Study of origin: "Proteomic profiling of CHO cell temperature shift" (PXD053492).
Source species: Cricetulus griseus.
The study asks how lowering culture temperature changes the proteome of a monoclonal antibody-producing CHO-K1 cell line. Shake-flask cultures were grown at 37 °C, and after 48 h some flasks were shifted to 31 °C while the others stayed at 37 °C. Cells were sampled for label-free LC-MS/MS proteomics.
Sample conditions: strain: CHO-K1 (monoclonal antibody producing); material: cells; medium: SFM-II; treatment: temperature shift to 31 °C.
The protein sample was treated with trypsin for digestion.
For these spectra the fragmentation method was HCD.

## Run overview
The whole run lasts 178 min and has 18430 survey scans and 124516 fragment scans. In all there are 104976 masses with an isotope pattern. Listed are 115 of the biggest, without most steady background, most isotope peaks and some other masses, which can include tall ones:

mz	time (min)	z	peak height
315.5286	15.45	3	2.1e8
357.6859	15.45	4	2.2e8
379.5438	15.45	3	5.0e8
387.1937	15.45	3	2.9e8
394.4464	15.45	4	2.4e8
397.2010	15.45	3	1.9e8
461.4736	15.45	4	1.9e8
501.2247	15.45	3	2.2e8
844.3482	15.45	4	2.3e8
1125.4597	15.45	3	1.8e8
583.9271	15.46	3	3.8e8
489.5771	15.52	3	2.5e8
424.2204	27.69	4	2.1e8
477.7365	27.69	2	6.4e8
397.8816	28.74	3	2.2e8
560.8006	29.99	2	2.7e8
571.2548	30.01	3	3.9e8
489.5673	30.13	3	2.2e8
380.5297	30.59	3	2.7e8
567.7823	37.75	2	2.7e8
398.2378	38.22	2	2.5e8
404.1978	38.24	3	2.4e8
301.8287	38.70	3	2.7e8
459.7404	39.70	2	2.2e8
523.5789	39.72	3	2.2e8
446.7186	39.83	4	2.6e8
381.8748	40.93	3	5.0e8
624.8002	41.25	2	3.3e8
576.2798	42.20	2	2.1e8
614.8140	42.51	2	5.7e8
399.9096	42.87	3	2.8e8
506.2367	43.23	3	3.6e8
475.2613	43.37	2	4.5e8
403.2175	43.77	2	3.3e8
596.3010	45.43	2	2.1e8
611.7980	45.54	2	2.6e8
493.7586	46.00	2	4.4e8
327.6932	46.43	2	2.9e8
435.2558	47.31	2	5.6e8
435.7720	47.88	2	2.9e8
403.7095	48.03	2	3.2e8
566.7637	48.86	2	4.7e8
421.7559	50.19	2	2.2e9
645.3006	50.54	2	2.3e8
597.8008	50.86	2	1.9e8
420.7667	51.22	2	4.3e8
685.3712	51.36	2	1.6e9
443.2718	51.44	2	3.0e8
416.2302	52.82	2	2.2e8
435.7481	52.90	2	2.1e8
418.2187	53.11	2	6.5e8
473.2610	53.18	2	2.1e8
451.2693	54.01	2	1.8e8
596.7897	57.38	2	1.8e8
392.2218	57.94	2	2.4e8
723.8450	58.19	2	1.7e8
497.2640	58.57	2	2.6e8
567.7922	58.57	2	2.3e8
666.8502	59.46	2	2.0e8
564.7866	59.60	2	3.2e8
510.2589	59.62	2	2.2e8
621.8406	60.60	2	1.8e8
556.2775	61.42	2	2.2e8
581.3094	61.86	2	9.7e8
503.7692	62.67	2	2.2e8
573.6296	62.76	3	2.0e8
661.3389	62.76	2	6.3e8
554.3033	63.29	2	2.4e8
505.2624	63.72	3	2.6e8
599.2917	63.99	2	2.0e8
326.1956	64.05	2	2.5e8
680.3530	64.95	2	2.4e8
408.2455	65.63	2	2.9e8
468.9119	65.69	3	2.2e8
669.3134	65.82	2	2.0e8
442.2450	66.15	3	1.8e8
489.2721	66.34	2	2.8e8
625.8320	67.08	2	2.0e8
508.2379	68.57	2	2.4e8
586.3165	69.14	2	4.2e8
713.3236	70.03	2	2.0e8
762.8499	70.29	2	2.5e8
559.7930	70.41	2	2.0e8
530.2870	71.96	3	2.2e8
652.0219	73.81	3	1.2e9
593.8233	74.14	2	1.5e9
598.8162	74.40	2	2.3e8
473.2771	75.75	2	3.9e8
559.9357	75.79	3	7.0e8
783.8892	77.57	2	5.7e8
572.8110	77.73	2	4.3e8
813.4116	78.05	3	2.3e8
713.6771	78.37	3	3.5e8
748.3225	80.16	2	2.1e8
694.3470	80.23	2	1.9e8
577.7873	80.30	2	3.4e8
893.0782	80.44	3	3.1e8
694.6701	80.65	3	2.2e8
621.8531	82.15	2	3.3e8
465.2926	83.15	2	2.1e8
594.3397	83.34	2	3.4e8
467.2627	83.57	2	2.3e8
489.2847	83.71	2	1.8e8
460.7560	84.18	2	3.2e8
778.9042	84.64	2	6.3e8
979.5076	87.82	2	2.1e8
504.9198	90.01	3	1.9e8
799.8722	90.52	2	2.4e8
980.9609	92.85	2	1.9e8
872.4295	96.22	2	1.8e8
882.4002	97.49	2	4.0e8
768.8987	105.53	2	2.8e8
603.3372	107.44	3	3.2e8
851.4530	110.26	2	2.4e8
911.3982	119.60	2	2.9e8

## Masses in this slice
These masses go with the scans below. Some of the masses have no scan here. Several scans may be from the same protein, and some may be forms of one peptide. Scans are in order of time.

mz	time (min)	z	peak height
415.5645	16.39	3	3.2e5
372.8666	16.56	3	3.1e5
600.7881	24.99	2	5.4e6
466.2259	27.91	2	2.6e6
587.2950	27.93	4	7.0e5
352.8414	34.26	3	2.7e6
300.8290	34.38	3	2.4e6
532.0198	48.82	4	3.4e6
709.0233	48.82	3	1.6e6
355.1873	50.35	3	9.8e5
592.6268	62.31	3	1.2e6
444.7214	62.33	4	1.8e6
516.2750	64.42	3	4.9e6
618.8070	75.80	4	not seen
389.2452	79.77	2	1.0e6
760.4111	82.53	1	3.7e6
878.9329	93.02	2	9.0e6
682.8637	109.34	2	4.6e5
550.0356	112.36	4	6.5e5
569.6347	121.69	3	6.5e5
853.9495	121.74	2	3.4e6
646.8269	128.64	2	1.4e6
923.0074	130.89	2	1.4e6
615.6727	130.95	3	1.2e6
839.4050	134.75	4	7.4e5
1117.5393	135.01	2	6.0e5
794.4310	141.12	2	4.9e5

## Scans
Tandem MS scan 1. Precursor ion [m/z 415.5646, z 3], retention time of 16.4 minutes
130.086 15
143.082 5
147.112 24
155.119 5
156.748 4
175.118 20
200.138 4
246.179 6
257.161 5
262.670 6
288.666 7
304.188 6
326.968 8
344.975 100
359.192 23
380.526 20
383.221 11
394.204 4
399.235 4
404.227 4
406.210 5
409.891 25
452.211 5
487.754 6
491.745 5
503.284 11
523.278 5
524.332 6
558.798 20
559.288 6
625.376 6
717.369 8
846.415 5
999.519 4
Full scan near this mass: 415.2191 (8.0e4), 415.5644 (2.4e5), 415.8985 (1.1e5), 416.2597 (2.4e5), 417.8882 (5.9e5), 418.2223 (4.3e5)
Assigned peaks:
- y1 +K, 147.112
- y2 +V, 246.179
- y5 +DAA, 503.284
- y7 +DV, 717.369
- y7^2+, 359.192
- y8 +E, 846.415
- y9^2+ +K, 487.754
- y10^2+ +A, 523.278
- y11^2+ +A, 558.798
- b2 +KA, 200.138
- b10, 999.519
- y1-NH3, 130.086
- b10-NH3^2+, 491.745
- prec-NH3^3+, 409.891
- internal AA, 143.082
Possible peptides:
  KAAKEDVDAAVK [0.99]

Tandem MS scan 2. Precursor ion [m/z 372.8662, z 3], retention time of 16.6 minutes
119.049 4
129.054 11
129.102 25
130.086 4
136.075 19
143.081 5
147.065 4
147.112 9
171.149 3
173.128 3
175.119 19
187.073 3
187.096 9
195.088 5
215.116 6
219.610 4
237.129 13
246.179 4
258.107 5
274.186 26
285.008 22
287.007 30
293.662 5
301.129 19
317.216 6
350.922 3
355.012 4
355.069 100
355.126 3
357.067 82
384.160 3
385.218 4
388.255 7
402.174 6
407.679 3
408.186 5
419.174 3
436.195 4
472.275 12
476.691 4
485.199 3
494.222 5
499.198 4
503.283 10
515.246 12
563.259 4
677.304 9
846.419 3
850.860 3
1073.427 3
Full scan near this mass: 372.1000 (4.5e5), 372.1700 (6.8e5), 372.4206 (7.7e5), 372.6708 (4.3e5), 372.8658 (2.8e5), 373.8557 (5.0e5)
Against scan 1, the neutral mass is about 128.10 Da lighter. The peaks in common include that scan's y1, y2, y5 and y8.
Assigned peaks:
- y1 +K, 147.112
- y2 +V, 246.179
- y3 +A, 317.216
- y4 +A, 388.255
- y5 +D, 503.283
- y8 +EDV, 846.419
- b2 +AA, 143.081
- b5 +KED, 515.246
- y1-H2O, 129.102
- y1-NH3, 130.086
Possible peptides:
  AAKEDVDAAVK [0.90]

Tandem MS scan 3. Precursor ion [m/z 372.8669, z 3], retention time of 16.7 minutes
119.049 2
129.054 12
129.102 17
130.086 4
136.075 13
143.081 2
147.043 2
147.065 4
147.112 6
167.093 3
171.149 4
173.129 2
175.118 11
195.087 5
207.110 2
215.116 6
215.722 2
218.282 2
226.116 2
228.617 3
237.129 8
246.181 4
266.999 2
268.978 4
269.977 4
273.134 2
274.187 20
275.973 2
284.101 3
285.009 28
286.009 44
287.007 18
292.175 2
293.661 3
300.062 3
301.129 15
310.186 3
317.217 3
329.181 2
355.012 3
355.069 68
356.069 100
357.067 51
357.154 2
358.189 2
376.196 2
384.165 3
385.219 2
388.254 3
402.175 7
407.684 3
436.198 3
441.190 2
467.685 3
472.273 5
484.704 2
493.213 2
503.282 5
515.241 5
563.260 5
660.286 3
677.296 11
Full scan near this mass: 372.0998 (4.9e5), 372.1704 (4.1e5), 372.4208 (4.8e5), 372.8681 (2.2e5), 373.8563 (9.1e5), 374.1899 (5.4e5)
The same precursor as scan 2 and at about the same time. Shared peaks include that scan's b2, b5, y1, y2, y3, y4 and y5.
Assigned peaks:
- y1 +K, 147.112
- y2 +V, 246.181
- y3 +A, 317.217
- y4 +A, 388.254
- y5 +D, 503.282
- b2 +AA, 143.081
- b5 +KED, 515.241
- y1-H2O, 129.102
- y1-NH3, 130.086
Possible peptides:
  AAKEDVDAAVK [0.90]

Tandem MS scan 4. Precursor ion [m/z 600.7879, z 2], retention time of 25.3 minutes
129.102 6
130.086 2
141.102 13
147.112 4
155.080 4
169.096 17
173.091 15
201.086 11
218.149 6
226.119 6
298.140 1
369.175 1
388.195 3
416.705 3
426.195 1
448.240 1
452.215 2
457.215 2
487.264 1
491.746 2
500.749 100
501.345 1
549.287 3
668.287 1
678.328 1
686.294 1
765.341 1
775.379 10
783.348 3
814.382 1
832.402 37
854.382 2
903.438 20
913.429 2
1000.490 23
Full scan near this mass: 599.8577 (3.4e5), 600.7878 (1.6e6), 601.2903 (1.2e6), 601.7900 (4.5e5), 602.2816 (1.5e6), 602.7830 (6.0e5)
Assigned peaks:
- y1 +K, 147.112
- y2 +A, 218.149
- y4 +TE, 448.240
- y5 +T, 549.287
- y6 +E, 678.328
- y7 +P, 775.379
- y7^2+, 388.195
- y8 +G, 832.402
- y8^2+, 416.705
- y9 +A, 903.438
- y10 +P, 1000.490
- y10^2+, 500.749
- b2 +AE, 201.086
- b3 +P, 298.140
- b4 +A, 369.175
- b5 +G, 426.195
- b9, 854.382
- y1-H2O, 129.102
- y1-NH3, 130.086
- y10-H2O^2+, 491.746
- a2, 173.091
- internal PA-CO, 141.102
- internal GP, 155.080
- internal PA, 169.096
- internal PAG, 226.119
- internal PAGPE, 452.215
Possible peptides:
  AEPAGPETTEAK [0.99]

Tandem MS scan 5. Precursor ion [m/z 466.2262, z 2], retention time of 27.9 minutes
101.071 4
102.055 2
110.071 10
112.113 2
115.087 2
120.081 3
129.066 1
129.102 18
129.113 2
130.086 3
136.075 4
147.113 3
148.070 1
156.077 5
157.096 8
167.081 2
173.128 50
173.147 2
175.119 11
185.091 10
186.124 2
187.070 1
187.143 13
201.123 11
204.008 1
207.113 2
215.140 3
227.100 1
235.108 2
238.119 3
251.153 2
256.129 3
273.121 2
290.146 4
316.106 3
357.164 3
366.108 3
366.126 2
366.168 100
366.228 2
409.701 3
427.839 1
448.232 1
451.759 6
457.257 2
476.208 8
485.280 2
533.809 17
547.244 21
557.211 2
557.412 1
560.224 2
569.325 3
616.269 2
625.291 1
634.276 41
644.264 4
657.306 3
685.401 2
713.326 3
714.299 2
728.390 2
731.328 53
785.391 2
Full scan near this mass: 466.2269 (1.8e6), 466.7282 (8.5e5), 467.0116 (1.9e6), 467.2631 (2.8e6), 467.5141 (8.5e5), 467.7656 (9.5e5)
Assigned peaks:
- y1 +R, 175.119
- y2 +D, 290.146
- y4 +GE, 476.208
- y5 +A, 547.244
- y6 +S, 634.276
- y7 +P, 731.328
- y7^2+, 366.168
- b2 +SL, 201.123
- y2-NH3, 273.121
- y6-H2O, 616.269
- y7-NH3, 714.299
- y7-H2O^2+, 357.164
- a2, 173.128
- internal AG-CO, 101.071
- internal AG, 129.066
- internal PS-CO, 157.096
- internal PS-H2O, 167.081
- internal PS, 185.091
- internal GE, 187.070
- internal PSA-H2O, 238.119
- internal PSA, 256.129
- E immonium, 102.055
- R immonium, 129.113
Possible peptides:
  SLPSAGEDR [0.99]

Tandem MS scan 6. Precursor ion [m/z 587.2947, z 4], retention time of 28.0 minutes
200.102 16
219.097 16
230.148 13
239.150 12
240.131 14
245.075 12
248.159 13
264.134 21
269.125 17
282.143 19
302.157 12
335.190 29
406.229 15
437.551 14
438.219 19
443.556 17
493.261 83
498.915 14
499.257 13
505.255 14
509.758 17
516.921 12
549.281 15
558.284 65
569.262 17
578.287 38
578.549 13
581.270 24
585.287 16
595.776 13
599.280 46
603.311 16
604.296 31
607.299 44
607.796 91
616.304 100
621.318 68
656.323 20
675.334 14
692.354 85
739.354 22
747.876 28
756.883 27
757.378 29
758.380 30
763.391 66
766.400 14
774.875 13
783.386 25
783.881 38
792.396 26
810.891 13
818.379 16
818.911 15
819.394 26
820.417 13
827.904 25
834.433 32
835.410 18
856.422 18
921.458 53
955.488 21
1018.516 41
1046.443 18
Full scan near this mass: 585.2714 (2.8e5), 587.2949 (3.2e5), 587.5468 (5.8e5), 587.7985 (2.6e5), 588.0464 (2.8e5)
Assigned peaks:
- y2 +TK, 248.159
- y3 +S, 335.190
- y4 +A, 406.229
- y5 +S, 493.261
- y6 +Q, 621.318
- y7 +A, 692.354
- y8 +A, 763.391
- y9 +A, 834.433
- y10 +S, 921.458
- y11 +P, 1018.516
- y11^2+, 509.758
- y12^2+ +P, 558.284
- b11^2+, 616.304
- b12^3+ +P, 443.556
- b14^2+ +PS, 756.883
- b15^2+ +A, 792.396
- b16^2+ +A, 827.904
- y2-H2O, 230.148
- y6-H2O, 603.311
- y6-NH3, 604.296
- y6-H2O^2+, 302.157
- y7-NH3, 675.334
- y12-H2O^2+, 549.281
- b2-H2O, 239.150
- b2-NH3, 240.131
- b7-NH3, 818.379
- b11-H2O^2+, 607.299
- b11-NH3^2+, 607.796
- b12-NH3^2+, 656.323
- b14-H2O^2+, 747.876
- b15-H2O^2+, 783.386
- b15-NH3^2+, 783.881
- b16-H2O^2+, 818.911
- b16-NH3^2+, 819.394
- internal AQ, 200.102
- internal PPS-H2O, 264.134
- internal PGN, 269.125
- internal PPS, 282.143
- b14^2+ isotope, 757.378
Possible peptides:
  QKTGQEYKPGNPPSAAAQSASTK [0.99]

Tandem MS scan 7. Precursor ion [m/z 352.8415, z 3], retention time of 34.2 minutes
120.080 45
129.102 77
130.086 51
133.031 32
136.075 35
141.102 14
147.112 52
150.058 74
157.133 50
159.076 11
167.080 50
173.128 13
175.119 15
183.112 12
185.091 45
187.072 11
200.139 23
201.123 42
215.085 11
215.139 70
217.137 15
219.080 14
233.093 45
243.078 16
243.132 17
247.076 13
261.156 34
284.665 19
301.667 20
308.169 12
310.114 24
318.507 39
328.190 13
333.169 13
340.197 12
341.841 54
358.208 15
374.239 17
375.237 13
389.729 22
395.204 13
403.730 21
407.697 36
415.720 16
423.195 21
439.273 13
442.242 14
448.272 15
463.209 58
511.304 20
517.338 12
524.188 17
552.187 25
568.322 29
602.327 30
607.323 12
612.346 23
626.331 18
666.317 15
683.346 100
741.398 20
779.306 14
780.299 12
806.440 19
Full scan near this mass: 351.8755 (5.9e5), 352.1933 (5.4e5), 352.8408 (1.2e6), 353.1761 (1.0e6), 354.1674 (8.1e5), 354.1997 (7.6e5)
Assigned peaks:
- y1 +K, 147.112
- y2 +N, 261.156
- y3 +L, 374.239
- y4 +H, 511.304
- y5 +G, 568.322
- y5^2+, 284.665
- y6 +D, 683.346
- y7^2+ +M, 407.697
- b2 +LE, 243.132
- y1-H2O, 129.102
- y1-NH3, 130.086
- y6-NH3, 666.317
- y6-H2O^2+, 333.169
- y8-H2O^2+, 463.209
- a2, 215.139
- internal GHL, 308.169
- internal DGH, 310.114
- internal DGHL, 423.195
Possible peptides:
  LEMDGHLNK [0.99]

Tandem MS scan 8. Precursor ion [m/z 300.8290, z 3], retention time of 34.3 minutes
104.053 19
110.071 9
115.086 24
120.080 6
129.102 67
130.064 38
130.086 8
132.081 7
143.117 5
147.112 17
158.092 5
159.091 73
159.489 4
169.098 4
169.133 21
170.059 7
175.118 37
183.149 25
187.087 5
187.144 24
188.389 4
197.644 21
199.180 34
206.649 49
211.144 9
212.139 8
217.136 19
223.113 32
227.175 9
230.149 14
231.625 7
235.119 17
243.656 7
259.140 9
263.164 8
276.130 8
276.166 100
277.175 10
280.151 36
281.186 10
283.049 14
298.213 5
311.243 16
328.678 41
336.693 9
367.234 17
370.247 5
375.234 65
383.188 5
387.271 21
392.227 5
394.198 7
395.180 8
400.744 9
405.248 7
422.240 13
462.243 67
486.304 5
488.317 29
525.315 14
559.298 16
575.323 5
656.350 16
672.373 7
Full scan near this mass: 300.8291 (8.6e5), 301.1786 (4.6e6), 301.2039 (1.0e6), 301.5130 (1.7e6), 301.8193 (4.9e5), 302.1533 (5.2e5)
Assigned peaks:
- y1 +K, 147.112
- y3 +FQ, 422.240
- y4 +H, 559.298
- y4^2+, 280.151
- y5 +P, 656.350
- y5^2+, 328.678
- y6^2+ +M, 394.198
- y1-H2O, 129.102
- y1-NH3, 130.086
- a2, 217.136
- M immonium, 104.053
- H immonium, 110.071
- F immonium, 120.080
Possible peptides:
  IMPHFQK [0.99]

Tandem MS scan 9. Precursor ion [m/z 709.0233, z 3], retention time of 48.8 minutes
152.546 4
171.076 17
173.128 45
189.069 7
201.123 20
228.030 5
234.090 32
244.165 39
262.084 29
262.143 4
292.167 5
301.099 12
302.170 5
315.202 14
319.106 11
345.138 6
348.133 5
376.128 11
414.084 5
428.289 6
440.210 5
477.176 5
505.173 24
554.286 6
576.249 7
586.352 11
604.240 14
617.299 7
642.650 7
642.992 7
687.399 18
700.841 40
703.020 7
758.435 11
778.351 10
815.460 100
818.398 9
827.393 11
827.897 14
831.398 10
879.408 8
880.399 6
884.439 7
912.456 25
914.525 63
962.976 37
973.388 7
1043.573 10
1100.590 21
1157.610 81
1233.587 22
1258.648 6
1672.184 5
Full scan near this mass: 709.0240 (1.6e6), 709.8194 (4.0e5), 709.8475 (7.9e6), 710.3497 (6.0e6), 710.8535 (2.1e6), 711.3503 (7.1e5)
Assigned peaks:
- y2 +DK, 262.143
- y7, 778.351
- y8 +T, 879.408
- y8^2+, 440.210
- y12, 1233.587
- y12^2+, 617.299
- y15^2+ +EYK, 827.393
- y17^2+ +GI, 912.456
- y18^2+ +T, 962.976
- b2 +SL, 201.123
- b3 +T, 302.170
- y15-H2O^2+, 818.398
- b11-H2O, 1157.610
- a2, 173.128
- prec-H2O^3+, 703.020
- y15^2+ isotope, 827.897
Possible peptides:
  SLTGIEYKPVSATGSEDKDK [0.90]
Probably mixed in: C[+57.0215]TGGEVGATSALAPK [z=2] - y2 244.165, b2 262.084, y3 315.202, b3 319.106, b4 376.128, y4 428.289, b5 505.173, y6 586.352, b6 604.240, y7 687.399, y8 758.435, y9 815.460, y10 914.525, y11 1043.573, y12 1100.590

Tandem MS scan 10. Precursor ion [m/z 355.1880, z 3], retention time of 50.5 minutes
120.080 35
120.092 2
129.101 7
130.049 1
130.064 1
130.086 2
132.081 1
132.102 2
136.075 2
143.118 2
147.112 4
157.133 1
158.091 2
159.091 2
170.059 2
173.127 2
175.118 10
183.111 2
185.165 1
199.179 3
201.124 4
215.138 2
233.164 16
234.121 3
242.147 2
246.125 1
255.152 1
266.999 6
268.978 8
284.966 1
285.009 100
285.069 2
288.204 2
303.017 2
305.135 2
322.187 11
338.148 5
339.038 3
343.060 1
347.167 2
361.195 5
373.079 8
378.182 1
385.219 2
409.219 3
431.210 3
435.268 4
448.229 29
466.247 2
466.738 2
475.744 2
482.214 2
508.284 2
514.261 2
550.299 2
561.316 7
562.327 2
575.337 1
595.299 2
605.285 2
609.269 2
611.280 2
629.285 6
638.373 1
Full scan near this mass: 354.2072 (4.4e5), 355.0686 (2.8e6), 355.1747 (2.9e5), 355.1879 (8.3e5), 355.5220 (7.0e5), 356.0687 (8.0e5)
Assigned peaks:
- y1 +R, 175.118
- y2 +F, 322.187
- y3 +L, 435.268
- y4 +D, 550.299
- y7^2+ +RDE, 475.744
- b3 +LRD, 385.219
- b4 +E, 514.261
- b5 +D, 629.285
- y1-NH3, 158.091
- y7-H2O^2+, 466.738
- b5-H2O, 611.280
- F immonium, 120.080
Possible peptides:
  LRDEDLFR [0.99]

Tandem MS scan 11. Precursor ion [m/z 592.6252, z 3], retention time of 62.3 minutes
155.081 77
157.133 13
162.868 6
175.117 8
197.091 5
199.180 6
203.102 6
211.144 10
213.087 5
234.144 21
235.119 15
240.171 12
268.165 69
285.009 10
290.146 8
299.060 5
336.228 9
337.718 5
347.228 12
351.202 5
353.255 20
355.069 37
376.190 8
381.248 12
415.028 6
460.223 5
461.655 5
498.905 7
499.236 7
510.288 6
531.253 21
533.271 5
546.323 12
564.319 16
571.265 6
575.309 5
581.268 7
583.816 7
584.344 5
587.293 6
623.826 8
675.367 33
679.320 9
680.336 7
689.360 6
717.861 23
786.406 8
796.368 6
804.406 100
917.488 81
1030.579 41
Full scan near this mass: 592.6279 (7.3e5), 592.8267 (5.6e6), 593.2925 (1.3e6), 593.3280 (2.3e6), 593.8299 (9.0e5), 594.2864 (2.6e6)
Assigned peaks:
- y1 +R, 175.117
- y2 +D, 290.146
- y4 +KD, 533.271
- y5 +F, 680.336
- y6^2+ +A, 376.190
- y12^2+, 679.320
- y13^3+ +H, 498.905
- y14^2+ +P, 796.368
- y14^3+, 531.253
- y8-H2O^2+, 460.223
- a2, 157.133
- y13^3+ isotope, 499.236
Possible peptides:
  AIPHFTATADAFKDDR [0.90]
Probably mixed in: GPLLEEQALSK [z=2] - b2 155.081, y2 234.144, b3 268.165, y3 347.228, b4 381.248, b5 510.288, y5 546.323, y6 675.367, y7 804.406, y8 917.488, y9 1030.579

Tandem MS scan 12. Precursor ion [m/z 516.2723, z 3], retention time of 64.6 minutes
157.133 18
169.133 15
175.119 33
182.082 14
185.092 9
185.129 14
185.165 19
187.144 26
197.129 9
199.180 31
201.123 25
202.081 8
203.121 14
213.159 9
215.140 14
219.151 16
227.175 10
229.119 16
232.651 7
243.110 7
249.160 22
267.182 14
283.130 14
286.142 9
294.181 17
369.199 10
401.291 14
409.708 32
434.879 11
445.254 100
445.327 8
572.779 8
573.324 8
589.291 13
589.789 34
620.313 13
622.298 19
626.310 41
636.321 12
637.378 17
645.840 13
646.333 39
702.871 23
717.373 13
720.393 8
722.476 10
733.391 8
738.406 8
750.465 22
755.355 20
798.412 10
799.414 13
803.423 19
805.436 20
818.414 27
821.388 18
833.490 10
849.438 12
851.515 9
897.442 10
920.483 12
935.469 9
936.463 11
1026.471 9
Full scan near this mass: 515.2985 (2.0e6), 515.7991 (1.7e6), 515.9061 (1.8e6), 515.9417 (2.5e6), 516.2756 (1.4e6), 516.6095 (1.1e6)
Assigned peaks:
- y2 +FK, 294.181
- y6, 799.414
- y7 +H, 936.463
- y9^2+ +NQ, 589.789
- y10^2+ +L, 646.333
- y11^2+ +L, 702.871
- y12^2+ +A, 738.406
Possible peptides:
  AALLNQHYQVN[+0.9840]FK [0.30]
  AALLN[+0.9840]QHYQVNFK [0.25]
  AALLNQHYQ[+0.9840]VNFK [0.10]
  AALLNQ[+0.9840]HYQVNFK [0.05]
  none of these [0.30]

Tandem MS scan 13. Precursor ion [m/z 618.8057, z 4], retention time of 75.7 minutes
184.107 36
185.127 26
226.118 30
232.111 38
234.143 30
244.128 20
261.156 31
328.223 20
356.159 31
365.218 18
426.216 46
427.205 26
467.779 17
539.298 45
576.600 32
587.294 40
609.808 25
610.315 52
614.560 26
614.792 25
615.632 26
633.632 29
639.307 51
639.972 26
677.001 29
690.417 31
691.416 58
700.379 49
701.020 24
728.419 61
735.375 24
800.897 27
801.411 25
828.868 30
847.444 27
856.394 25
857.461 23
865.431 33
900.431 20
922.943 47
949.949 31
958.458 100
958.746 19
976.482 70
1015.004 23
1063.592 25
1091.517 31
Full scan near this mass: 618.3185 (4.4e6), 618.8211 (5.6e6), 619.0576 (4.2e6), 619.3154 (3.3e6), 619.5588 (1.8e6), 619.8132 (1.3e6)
Assigned peaks:
- y6, 728.419
- y7 +E, 857.461
- y13^2+, 800.897
- y14^2+ +E, 865.431
- y15^2+ +D, 922.943
- y15^3+, 615.632
- y16^2+ +A, 958.458
- y16^3+, 639.307
- y17^2+ +I, 1015.004
- y17^3+, 677.001
- y12-NH3^2+, 735.375
- y16-NH3^2+, 949.949
- b3-NH3, 356.159
- b4-H2O, 426.216
- b4-NH3, 427.205
- b5-H2O, 539.298
- a2, 232.111
- prec-NH3^4+, 614.560
- internal IA, 185.127
Possible peptides:
  QMIAIADENQNHHLEPEEILK [0.90]
Probably mixed in: RAPFDLFENK [z=2] - y2 261.156, b5 587.294, b6 700.379, b7 847.444, b8 976.482

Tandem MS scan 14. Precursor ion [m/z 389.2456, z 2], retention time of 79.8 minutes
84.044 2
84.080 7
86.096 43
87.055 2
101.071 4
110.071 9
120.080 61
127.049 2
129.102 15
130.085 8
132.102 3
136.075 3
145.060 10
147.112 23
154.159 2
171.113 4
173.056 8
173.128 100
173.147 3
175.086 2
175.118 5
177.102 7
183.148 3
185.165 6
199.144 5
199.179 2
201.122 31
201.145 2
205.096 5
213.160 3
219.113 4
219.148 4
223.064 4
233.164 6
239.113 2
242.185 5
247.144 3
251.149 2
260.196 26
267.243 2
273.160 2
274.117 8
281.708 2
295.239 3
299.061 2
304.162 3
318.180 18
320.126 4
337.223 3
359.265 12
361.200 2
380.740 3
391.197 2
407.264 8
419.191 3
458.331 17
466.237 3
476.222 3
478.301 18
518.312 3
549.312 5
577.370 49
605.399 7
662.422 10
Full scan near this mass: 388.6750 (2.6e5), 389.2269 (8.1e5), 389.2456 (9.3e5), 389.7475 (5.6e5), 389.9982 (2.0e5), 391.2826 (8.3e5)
Assigned peaks:
- y1 +K, 147.112
- y2 +L, 260.196
- y3 +F, 407.264
- y4 +A, 478.301
- y5 +V, 577.370
- b2 +SL, 201.122
- y1-H2O, 129.102
- y1-NH3, 130.085
- y2-H2O, 242.185
- a2, 173.128
- internal VA, 171.113
- internal LV-CO, 185.165
- internal LV, 213.160
- internal AF, 219.113
- internal VAF, 318.180
- K-NH3 immonium, 84.080
- L/I immonium, 86.096
- F immonium, 120.080
Possible peptides:
  SLVAFLK [0.95]

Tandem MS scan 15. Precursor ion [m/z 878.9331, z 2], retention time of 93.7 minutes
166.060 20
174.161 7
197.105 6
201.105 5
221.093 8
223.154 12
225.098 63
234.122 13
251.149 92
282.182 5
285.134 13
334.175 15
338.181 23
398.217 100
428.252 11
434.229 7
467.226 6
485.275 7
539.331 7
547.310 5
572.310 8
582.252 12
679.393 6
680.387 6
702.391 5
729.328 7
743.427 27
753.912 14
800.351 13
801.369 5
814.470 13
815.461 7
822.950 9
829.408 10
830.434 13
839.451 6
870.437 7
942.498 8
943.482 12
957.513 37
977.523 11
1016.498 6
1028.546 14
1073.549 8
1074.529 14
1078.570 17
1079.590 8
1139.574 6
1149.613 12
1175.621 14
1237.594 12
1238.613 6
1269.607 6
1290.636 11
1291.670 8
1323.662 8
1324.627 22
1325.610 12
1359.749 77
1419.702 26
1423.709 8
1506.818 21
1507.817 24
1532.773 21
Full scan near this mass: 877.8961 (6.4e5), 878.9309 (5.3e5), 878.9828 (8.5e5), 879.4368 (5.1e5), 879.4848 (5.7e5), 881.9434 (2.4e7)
Assigned peaks:
- y8, 957.513
- y9 +A, 1028.546
- y10 +F, 1175.621
- y11 +D, 1290.636
- y12 +E, 1419.702
- y13 +I, 1532.773
- b2 +SH, 225.098
- b3 +I, 338.181
- b4 +E, 467.226
- b5 +D, 582.252
- b6 +F, 729.328
- b7 +A, 800.351
- a2, 197.105
- prec-NH3^2+, 870.437
Possible peptides:
  SHIEDFAPEVAWVTR [0.90]
Probably mixed in: IHFPLATYAPVISAEK [z=2] - b2 251.149, b3 398.217, y5 547.310, b6 679.393, y7 743.427, y8 814.470, y9 977.523, y10 1078.570, y11 1149.613, y13 1359.749, y14 1506.818

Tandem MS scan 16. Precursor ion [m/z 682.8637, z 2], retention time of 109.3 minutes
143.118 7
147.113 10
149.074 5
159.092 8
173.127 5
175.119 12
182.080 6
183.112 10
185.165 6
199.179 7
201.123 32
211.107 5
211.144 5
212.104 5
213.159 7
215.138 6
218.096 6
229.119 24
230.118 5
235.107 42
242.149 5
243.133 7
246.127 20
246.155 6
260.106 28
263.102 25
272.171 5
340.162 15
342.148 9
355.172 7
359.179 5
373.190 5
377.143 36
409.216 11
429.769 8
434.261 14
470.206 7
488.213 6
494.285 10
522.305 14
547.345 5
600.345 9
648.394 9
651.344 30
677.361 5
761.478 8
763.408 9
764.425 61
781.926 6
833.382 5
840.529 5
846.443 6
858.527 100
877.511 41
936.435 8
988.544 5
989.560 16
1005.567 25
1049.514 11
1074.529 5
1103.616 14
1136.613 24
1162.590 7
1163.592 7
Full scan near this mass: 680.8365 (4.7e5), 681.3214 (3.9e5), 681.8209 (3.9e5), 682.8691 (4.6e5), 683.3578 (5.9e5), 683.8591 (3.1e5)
Assigned peaks:
- y1 +R, 175.119
- y2 +A, 246.155
- y3 +Y, 409.216
- y4 +L, 522.305
- y5 +E, 651.344
- y6 +L, 764.425
- y7 +I, 877.511
- y8 +Q, 1005.567
- y9 +M, 1136.613
- b2 +EV, 229.119
- b4 +MQ, 488.213
- y8-NH3, 988.544
- y8-H2O^2+, 494.285
- b2-H2O, 211.107
- b3-H2O, 342.148
- b4-H2O, 470.206
- a2, 201.123
- internal MQI, 373.190
Possible peptides:
  EVMQILELYAR [0.99]

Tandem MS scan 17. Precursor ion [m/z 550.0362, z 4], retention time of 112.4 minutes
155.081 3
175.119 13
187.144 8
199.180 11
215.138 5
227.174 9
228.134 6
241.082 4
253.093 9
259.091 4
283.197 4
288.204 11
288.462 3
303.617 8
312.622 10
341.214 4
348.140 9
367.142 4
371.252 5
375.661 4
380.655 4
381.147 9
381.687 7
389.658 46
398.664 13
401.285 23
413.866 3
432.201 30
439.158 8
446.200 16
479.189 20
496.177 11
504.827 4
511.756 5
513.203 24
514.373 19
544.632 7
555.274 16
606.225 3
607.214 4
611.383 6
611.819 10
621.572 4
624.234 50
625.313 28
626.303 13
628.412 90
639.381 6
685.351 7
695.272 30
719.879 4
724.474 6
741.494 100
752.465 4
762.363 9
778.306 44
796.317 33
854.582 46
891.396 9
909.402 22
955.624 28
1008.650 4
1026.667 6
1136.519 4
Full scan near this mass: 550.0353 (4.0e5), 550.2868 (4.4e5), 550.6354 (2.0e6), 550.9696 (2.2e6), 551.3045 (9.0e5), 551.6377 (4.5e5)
Assigned peaks:
- y1 +R, 175.119
- y5, 625.313
- y6 +H, 762.363
- y6^2+, 381.687
- y8^2+ +FL, 511.756
- y9^2+ +S, 555.274
- y10^2+ +L, 611.819
- y11^2+ +F, 685.351
- b2 +LL, 227.174
- a2, 199.180
Possible peptides:
  LLLTEEEFLSFLHPEHSR [0.90]

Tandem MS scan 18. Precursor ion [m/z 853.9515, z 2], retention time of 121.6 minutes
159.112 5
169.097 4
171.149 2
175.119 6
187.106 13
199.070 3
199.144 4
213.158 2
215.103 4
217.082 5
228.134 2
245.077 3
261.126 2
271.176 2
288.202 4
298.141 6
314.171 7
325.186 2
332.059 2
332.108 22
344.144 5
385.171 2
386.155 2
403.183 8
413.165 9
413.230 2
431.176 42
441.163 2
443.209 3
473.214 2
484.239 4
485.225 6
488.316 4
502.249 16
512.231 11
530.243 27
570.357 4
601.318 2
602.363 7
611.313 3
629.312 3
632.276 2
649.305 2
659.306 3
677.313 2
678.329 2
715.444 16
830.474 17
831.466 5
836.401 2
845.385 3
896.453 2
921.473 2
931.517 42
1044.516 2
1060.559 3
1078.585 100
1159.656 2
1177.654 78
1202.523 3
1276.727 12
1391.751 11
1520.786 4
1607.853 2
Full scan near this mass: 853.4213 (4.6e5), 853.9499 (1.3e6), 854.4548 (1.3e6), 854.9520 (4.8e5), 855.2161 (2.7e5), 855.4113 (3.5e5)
Assigned peaks:
- y1 +R, 175.119
- y2 +L, 288.202
- y4 +SI, 488.316
- y5 +N, 602.363
- y6 +I, 715.444
- y7 +D, 830.474
- y8 +T, 931.517
- y9 +F, 1078.585
- y10 +V, 1177.654
- y11 +V, 1276.727
- y12 +D, 1391.751
- y13 +E, 1520.786
- b2 +VS, 187.106
- b4 +ED, 431.176
- b5 +V, 530.243
- b6 +V, 629.312
- y2-NH3, 271.176
- y10-H2O, 1159.656
- b2-H2O, 169.097
- b3-H2O, 298.141
- b4-H2O, 413.165
- b5-H2O, 512.231
- a2, 159.112
- a4, 403.183
- a5, 502.249
- a6, 601.318
- internal VV-CO, 171.149
- internal SE-H2O, 199.070
- internal VV, 199.144
- internal DV, 215.103
- internal SE, 217.082
- internal IN, 228.134
- internal ED, 245.077
- internal DVV, 314.171
- internal SED, 332.108
- internal EDV, 344.144
- internal EDVV, 443.209
Possible peptides:
  VSEDVVFTDINSILR [0.99]

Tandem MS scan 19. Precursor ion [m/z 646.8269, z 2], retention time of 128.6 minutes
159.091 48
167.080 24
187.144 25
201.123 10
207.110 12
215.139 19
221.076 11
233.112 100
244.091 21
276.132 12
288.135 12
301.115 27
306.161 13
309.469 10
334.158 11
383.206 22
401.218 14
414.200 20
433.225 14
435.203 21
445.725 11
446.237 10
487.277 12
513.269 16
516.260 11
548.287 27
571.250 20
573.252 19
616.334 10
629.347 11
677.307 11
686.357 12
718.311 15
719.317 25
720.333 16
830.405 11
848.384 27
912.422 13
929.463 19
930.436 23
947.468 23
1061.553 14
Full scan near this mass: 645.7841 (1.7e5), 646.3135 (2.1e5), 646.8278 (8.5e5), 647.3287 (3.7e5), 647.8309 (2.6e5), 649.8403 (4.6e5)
Assigned peaks:
- y2 +VD, 233.112
- b2 +LT, 215.139
- b3 +W, 401.218
- b4 +F, 548.287
- b8, 947.468
- b3-H2O, 383.206
- b5-H2O, 629.347
- b8-NH3, 930.436
- a2, 187.144
- internal NE, 244.091
- internal TW, 288.135
- internal NEG, 301.115
- internal NEGL, 414.200
- internal WFV, 433.225
- internal TWF, 435.203
- W immonium, 159.091
Possible peptides:
  LTWFVNEGLVD [0.99]

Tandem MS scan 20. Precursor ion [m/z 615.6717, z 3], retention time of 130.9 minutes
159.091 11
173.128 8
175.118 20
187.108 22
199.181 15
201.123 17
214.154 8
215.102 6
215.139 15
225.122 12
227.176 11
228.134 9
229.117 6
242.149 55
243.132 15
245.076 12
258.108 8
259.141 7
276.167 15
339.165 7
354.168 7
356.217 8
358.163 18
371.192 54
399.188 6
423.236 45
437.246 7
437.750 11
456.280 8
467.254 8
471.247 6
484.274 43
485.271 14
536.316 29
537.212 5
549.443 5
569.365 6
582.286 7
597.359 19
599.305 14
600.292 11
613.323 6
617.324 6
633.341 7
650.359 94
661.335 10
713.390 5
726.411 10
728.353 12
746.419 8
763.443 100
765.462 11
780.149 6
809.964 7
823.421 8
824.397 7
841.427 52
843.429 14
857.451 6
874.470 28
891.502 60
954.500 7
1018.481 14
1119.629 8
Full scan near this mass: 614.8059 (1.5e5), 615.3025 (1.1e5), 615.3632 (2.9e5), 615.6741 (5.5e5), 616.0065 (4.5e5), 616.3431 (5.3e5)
Assigned peaks:
- y1 +R, 175.118
- y2 +T, 276.167
- y3 +F, 423.236
- y4 +L, 536.316
- y5 +N, 650.359
- y6 +L, 763.443
- y7 +Q, 891.502
- b2 +LQ, 242.149
- b3 +E, 371.192
- b4 +I, 484.274
- b5 +L, 597.359
- b7 +ED, 841.427
- y2-NH3, 259.141
- y5-NH3, 633.341
- y6-NH3, 746.419
- y7-NH3, 874.470
- y7-H2O^2+, 437.246
- y14-H2O^2+, 857.451
- b2-NH3, 225.122
- b3-NH3, 354.168
- b4-NH3, 467.254
- b7-H2O, 823.421
- b7-NH3, 824.397
- a2, 214.154
- a4, 456.280
- a5, 569.365
- internal IL-CO, 199.181
- internal DI-CO, 201.123
- internal EI-CO, 215.139
- internal IL, 227.176
- internal LN, 228.134
- internal DI, 229.117
- internal EI, 243.132
- internal ED, 245.076
- internal QE, 258.108
- internal EIL, 356.217
- internal LED, 358.163
- internal ILED, 471.247
Possible peptides:
  LQEILEDIQLNLFTR [0.99]

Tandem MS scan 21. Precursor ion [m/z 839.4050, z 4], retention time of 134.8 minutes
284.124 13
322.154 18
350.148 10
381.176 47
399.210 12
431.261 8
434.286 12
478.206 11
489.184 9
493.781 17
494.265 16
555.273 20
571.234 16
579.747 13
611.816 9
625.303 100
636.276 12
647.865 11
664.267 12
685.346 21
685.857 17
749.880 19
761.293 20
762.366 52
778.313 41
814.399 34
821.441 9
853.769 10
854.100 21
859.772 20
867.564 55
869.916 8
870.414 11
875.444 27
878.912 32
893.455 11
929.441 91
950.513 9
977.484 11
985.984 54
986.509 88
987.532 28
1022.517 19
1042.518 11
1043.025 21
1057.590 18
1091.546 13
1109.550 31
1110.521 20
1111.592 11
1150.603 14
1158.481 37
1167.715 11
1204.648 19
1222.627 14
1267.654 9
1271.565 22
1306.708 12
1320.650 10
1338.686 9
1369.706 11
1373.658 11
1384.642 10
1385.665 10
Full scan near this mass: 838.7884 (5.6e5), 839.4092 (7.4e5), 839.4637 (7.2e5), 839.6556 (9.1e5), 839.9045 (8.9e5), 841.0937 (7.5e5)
Relative to scan 17, this peptide measures about 1157.48 Da heavier. Shared peaks include that scan's y5, y6, y9^2+, y10^2+ and y11^2+. Moved by the same mass: scan 17's b2 to 1384.642 (b12 here).
Assigned peaks:
- y3 +HSR, 399.210
- y5 +PE, 625.303
- y6 +H, 762.366
- y7 +L, 875.444
- y8 +F, 1022.517
- y9 +S, 1109.550
- y9^2+, 555.273
- y10 +L, 1222.627
- y10^2+, 611.816
- y11 +F, 1369.706
- y11^2+, 685.346
- y12^2+ +E, 749.880
- y13^2+ +E, 814.399
- y14^2+ +E, 878.912
- y15^2+ +T, 929.441
- y16^2+ +L, 985.984
- y17^2+ +L, 1042.518
- y22^3+, 859.772
- b2 +WY, 350.148
- b3 +Q, 478.206
- b5 +AD, 664.267
- b6 +N, 778.313
- b10, 1158.481
- b11 +L, 1271.565
- b12 +L, 1384.642
- y9-H2O, 1091.546
- y14-H2O^2+, 869.916
- y14-NH3^2+, 870.414
- y16-NH3^2+, 977.484
- b6-NH3, 761.293
- a2, 322.154
- a5, 636.276
- internal PAD, 284.124
- internal PPAD, 381.176
- internal TEEE, 489.184
- y17^2+ isotope, 1043.025
Possible peptides:
  WYQADNPPADLLLTEEEFLSFLHPEHSR [0.99]

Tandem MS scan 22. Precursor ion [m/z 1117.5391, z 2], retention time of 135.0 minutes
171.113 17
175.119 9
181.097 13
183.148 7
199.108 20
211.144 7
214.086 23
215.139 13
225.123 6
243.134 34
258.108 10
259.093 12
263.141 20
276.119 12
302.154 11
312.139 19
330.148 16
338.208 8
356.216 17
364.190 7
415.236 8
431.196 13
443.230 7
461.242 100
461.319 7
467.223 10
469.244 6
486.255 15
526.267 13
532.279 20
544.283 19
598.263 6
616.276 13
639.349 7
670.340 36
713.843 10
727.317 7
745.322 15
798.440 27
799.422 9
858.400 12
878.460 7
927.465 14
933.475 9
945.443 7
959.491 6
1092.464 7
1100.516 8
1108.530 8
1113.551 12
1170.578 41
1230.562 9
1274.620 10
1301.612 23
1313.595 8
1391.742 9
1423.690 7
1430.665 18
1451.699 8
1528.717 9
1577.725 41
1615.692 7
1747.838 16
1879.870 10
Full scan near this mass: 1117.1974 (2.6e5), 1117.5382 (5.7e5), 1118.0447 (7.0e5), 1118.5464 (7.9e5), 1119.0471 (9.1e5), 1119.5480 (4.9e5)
Assigned peaks:
- y2 +QE, 276.119
- y4 +PI, 486.255
- y6 +PS, 670.340
- y7 +K, 798.440
- y8 +E, 927.465
- y9 +W, 1113.551
- y10 +G, 1170.578
- y11 +M, 1301.612
- y12 +E, 1430.665
- y13 +F, 1577.725
- y15 +GI, 1747.838
- b2 +EL, 243.134
- b3 +L, 356.216
- b5 +MG, 544.283
- b8 +IFE, 933.475
- y2-H2O, 258.108
- y2-NH3, 259.093
- b2-H2O, 225.123
- b3-H2O, 338.208
- b4-H2O, 469.244
- b5-H2O, 526.267
- b6-H2O, 639.349
- a2, 215.139
- prec-H2O^2+, 1108.530
- internal GI, 171.113
- internal PI-CO, 183.148
- internal PI, 211.144
- internal LMG, 302.154
- internal LLMG, 415.236
Possible peptides:
  ELLMGIFEMGWEKPSPIQE [0.99]

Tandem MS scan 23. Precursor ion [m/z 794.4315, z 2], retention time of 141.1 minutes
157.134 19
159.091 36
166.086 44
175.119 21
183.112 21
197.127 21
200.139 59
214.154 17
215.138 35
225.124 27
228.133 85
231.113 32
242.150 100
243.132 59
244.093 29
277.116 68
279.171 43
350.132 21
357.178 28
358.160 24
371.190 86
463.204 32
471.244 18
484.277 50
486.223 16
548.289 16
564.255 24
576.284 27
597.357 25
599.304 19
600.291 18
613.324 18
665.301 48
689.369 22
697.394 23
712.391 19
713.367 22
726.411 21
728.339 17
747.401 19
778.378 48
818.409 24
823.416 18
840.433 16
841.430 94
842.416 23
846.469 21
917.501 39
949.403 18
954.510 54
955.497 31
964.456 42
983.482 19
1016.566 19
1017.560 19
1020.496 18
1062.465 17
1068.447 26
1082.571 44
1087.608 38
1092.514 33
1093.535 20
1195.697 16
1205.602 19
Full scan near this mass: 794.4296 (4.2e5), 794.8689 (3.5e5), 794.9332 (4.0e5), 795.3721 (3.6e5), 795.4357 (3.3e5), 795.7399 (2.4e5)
Relative to scan 20, this peptide measures about 257.14 Da lighter. Recurring here: scan 20's b2, b3, b4, b5 and b7. Shifted by that mass: scan 20's y3 to 166.086 (y1 here), y4 to 279.171 (y2 here).
Assigned peaks:
- y1 +F, 166.086
- y2 +L, 279.171
- b2 +LQ, 242.150
- b3 +E, 371.190
- b4 +I, 484.277
- b5 +L, 597.357
- b6 +E, 726.411
- b7 +D, 841.430
- b8 +I, 954.510
- b9 +Q, 1082.571
- b2-NH3, 225.124
- b7-H2O, 823.416
- a2, 214.154
- internal DIQ, 357.178
- internal LED, 358.160
- internal ILED, 471.244
Possible peptides:
  LQEILEDIQLNLF [0.99]

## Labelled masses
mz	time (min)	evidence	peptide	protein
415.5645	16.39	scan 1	KAAKEDVDAAVK	EPRS1
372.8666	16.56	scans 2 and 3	AAKEDVDAAVK	EPRS1
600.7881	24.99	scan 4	AEPAGPETTEAK	EPRS1
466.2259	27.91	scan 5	SLPSAGEDR	EPRS1
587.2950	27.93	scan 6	QKTGQEYKPGNPPSAAAQSASTK	EPRS1
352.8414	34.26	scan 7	LEMDGHLNK	45 kDa calcium-binding protein (A0A061IKQ5)
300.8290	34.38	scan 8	IMPHFQK	Protein disulfide-isomerase A5 (A0A061I5T5)
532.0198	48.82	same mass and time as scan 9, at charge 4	SLTGIEYKPVSATGSEDKDK	EPRS1
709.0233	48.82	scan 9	SLTGIEYKPVSATGSEDKDK	EPRS1
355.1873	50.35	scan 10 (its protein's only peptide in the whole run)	LRDEDLFR	Tex30 (rests on one peptide)
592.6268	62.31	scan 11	AIPHFTATADAFKDDR	Protein disulfide-isomerase A5 (A0A061I5T5)
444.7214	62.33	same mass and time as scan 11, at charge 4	AIPHFTATADAFKDDR	Protein disulfide-isomerase A5 (A0A061I5T5)
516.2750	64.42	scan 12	AALLNQHYQVN[+0.9840]FK (only a guess)	EPRS1, if the peptide is right
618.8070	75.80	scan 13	QMIAIADENQNHHLEPEEILK	45 kDa calcium-binding protein (A0A061IKQ5)
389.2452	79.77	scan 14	SLVAFLK	Protein disulfide-isomerase A5 (A0A061I5T5)
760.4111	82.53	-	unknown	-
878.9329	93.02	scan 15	SHIEDFAPEVAWVTR	EPRS1
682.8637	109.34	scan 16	EVMQILELYAR	EPRS1
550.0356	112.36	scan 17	LLLTEEEFLSFLHPEHSR	45 kDa calcium-binding protein (A0A061IKQ5)
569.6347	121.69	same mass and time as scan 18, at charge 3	VSEDVVFTDINSILR	EPRS1
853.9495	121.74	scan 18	VSEDVVFTDINSILR	EPRS1
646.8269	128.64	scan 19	LTWFVNEGLVD	EPRS1
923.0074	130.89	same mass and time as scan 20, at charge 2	LQEILEDIQLNLFTR	EPRS1
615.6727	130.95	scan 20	LQEILEDIQLNLFTR	EPRS1
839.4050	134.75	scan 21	WYQADNPPADLLLTEEEFLSFLHPEHSR	45 kDa calcium-binding protein (A0A061IKQ5)
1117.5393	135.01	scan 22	ELLMGIFEMGWEKPSPIQE	Ddx6
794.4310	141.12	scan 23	LQEILEDIQLNLF	EPRS1

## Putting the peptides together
- Scans 1, 2, 3, 4, 5, 6, 9, 15, 16, 18, 19, 20 and 23: 12 peptides of Bifunctional glutamate/proline--tRNA ligase (EPRS1, Q7SIA2). These scans cover residues 42-56, 438-448, 770-781, 792-823, 890-901, 943-962, 1091-1105, 1184-1194 and 1400-1414 of its 1511 residues. Scan 12 may belong here too.
- Scans 7, 13, 17 and 21: 4 peptides of 45 kDa calcium-binding protein (H671_2g6108, A0A061IKQ5). These scans cover residues 66-74, 236-263 and 353-373 of its 394 residues.
- Scans 8, 11 and 14: 3 peptides of Protein disulfide-isomerase A5 (H671_4g11747, A0A061I5T5). These scans cover residues 188-194, 246-252 and 490-505 of its 577 residues.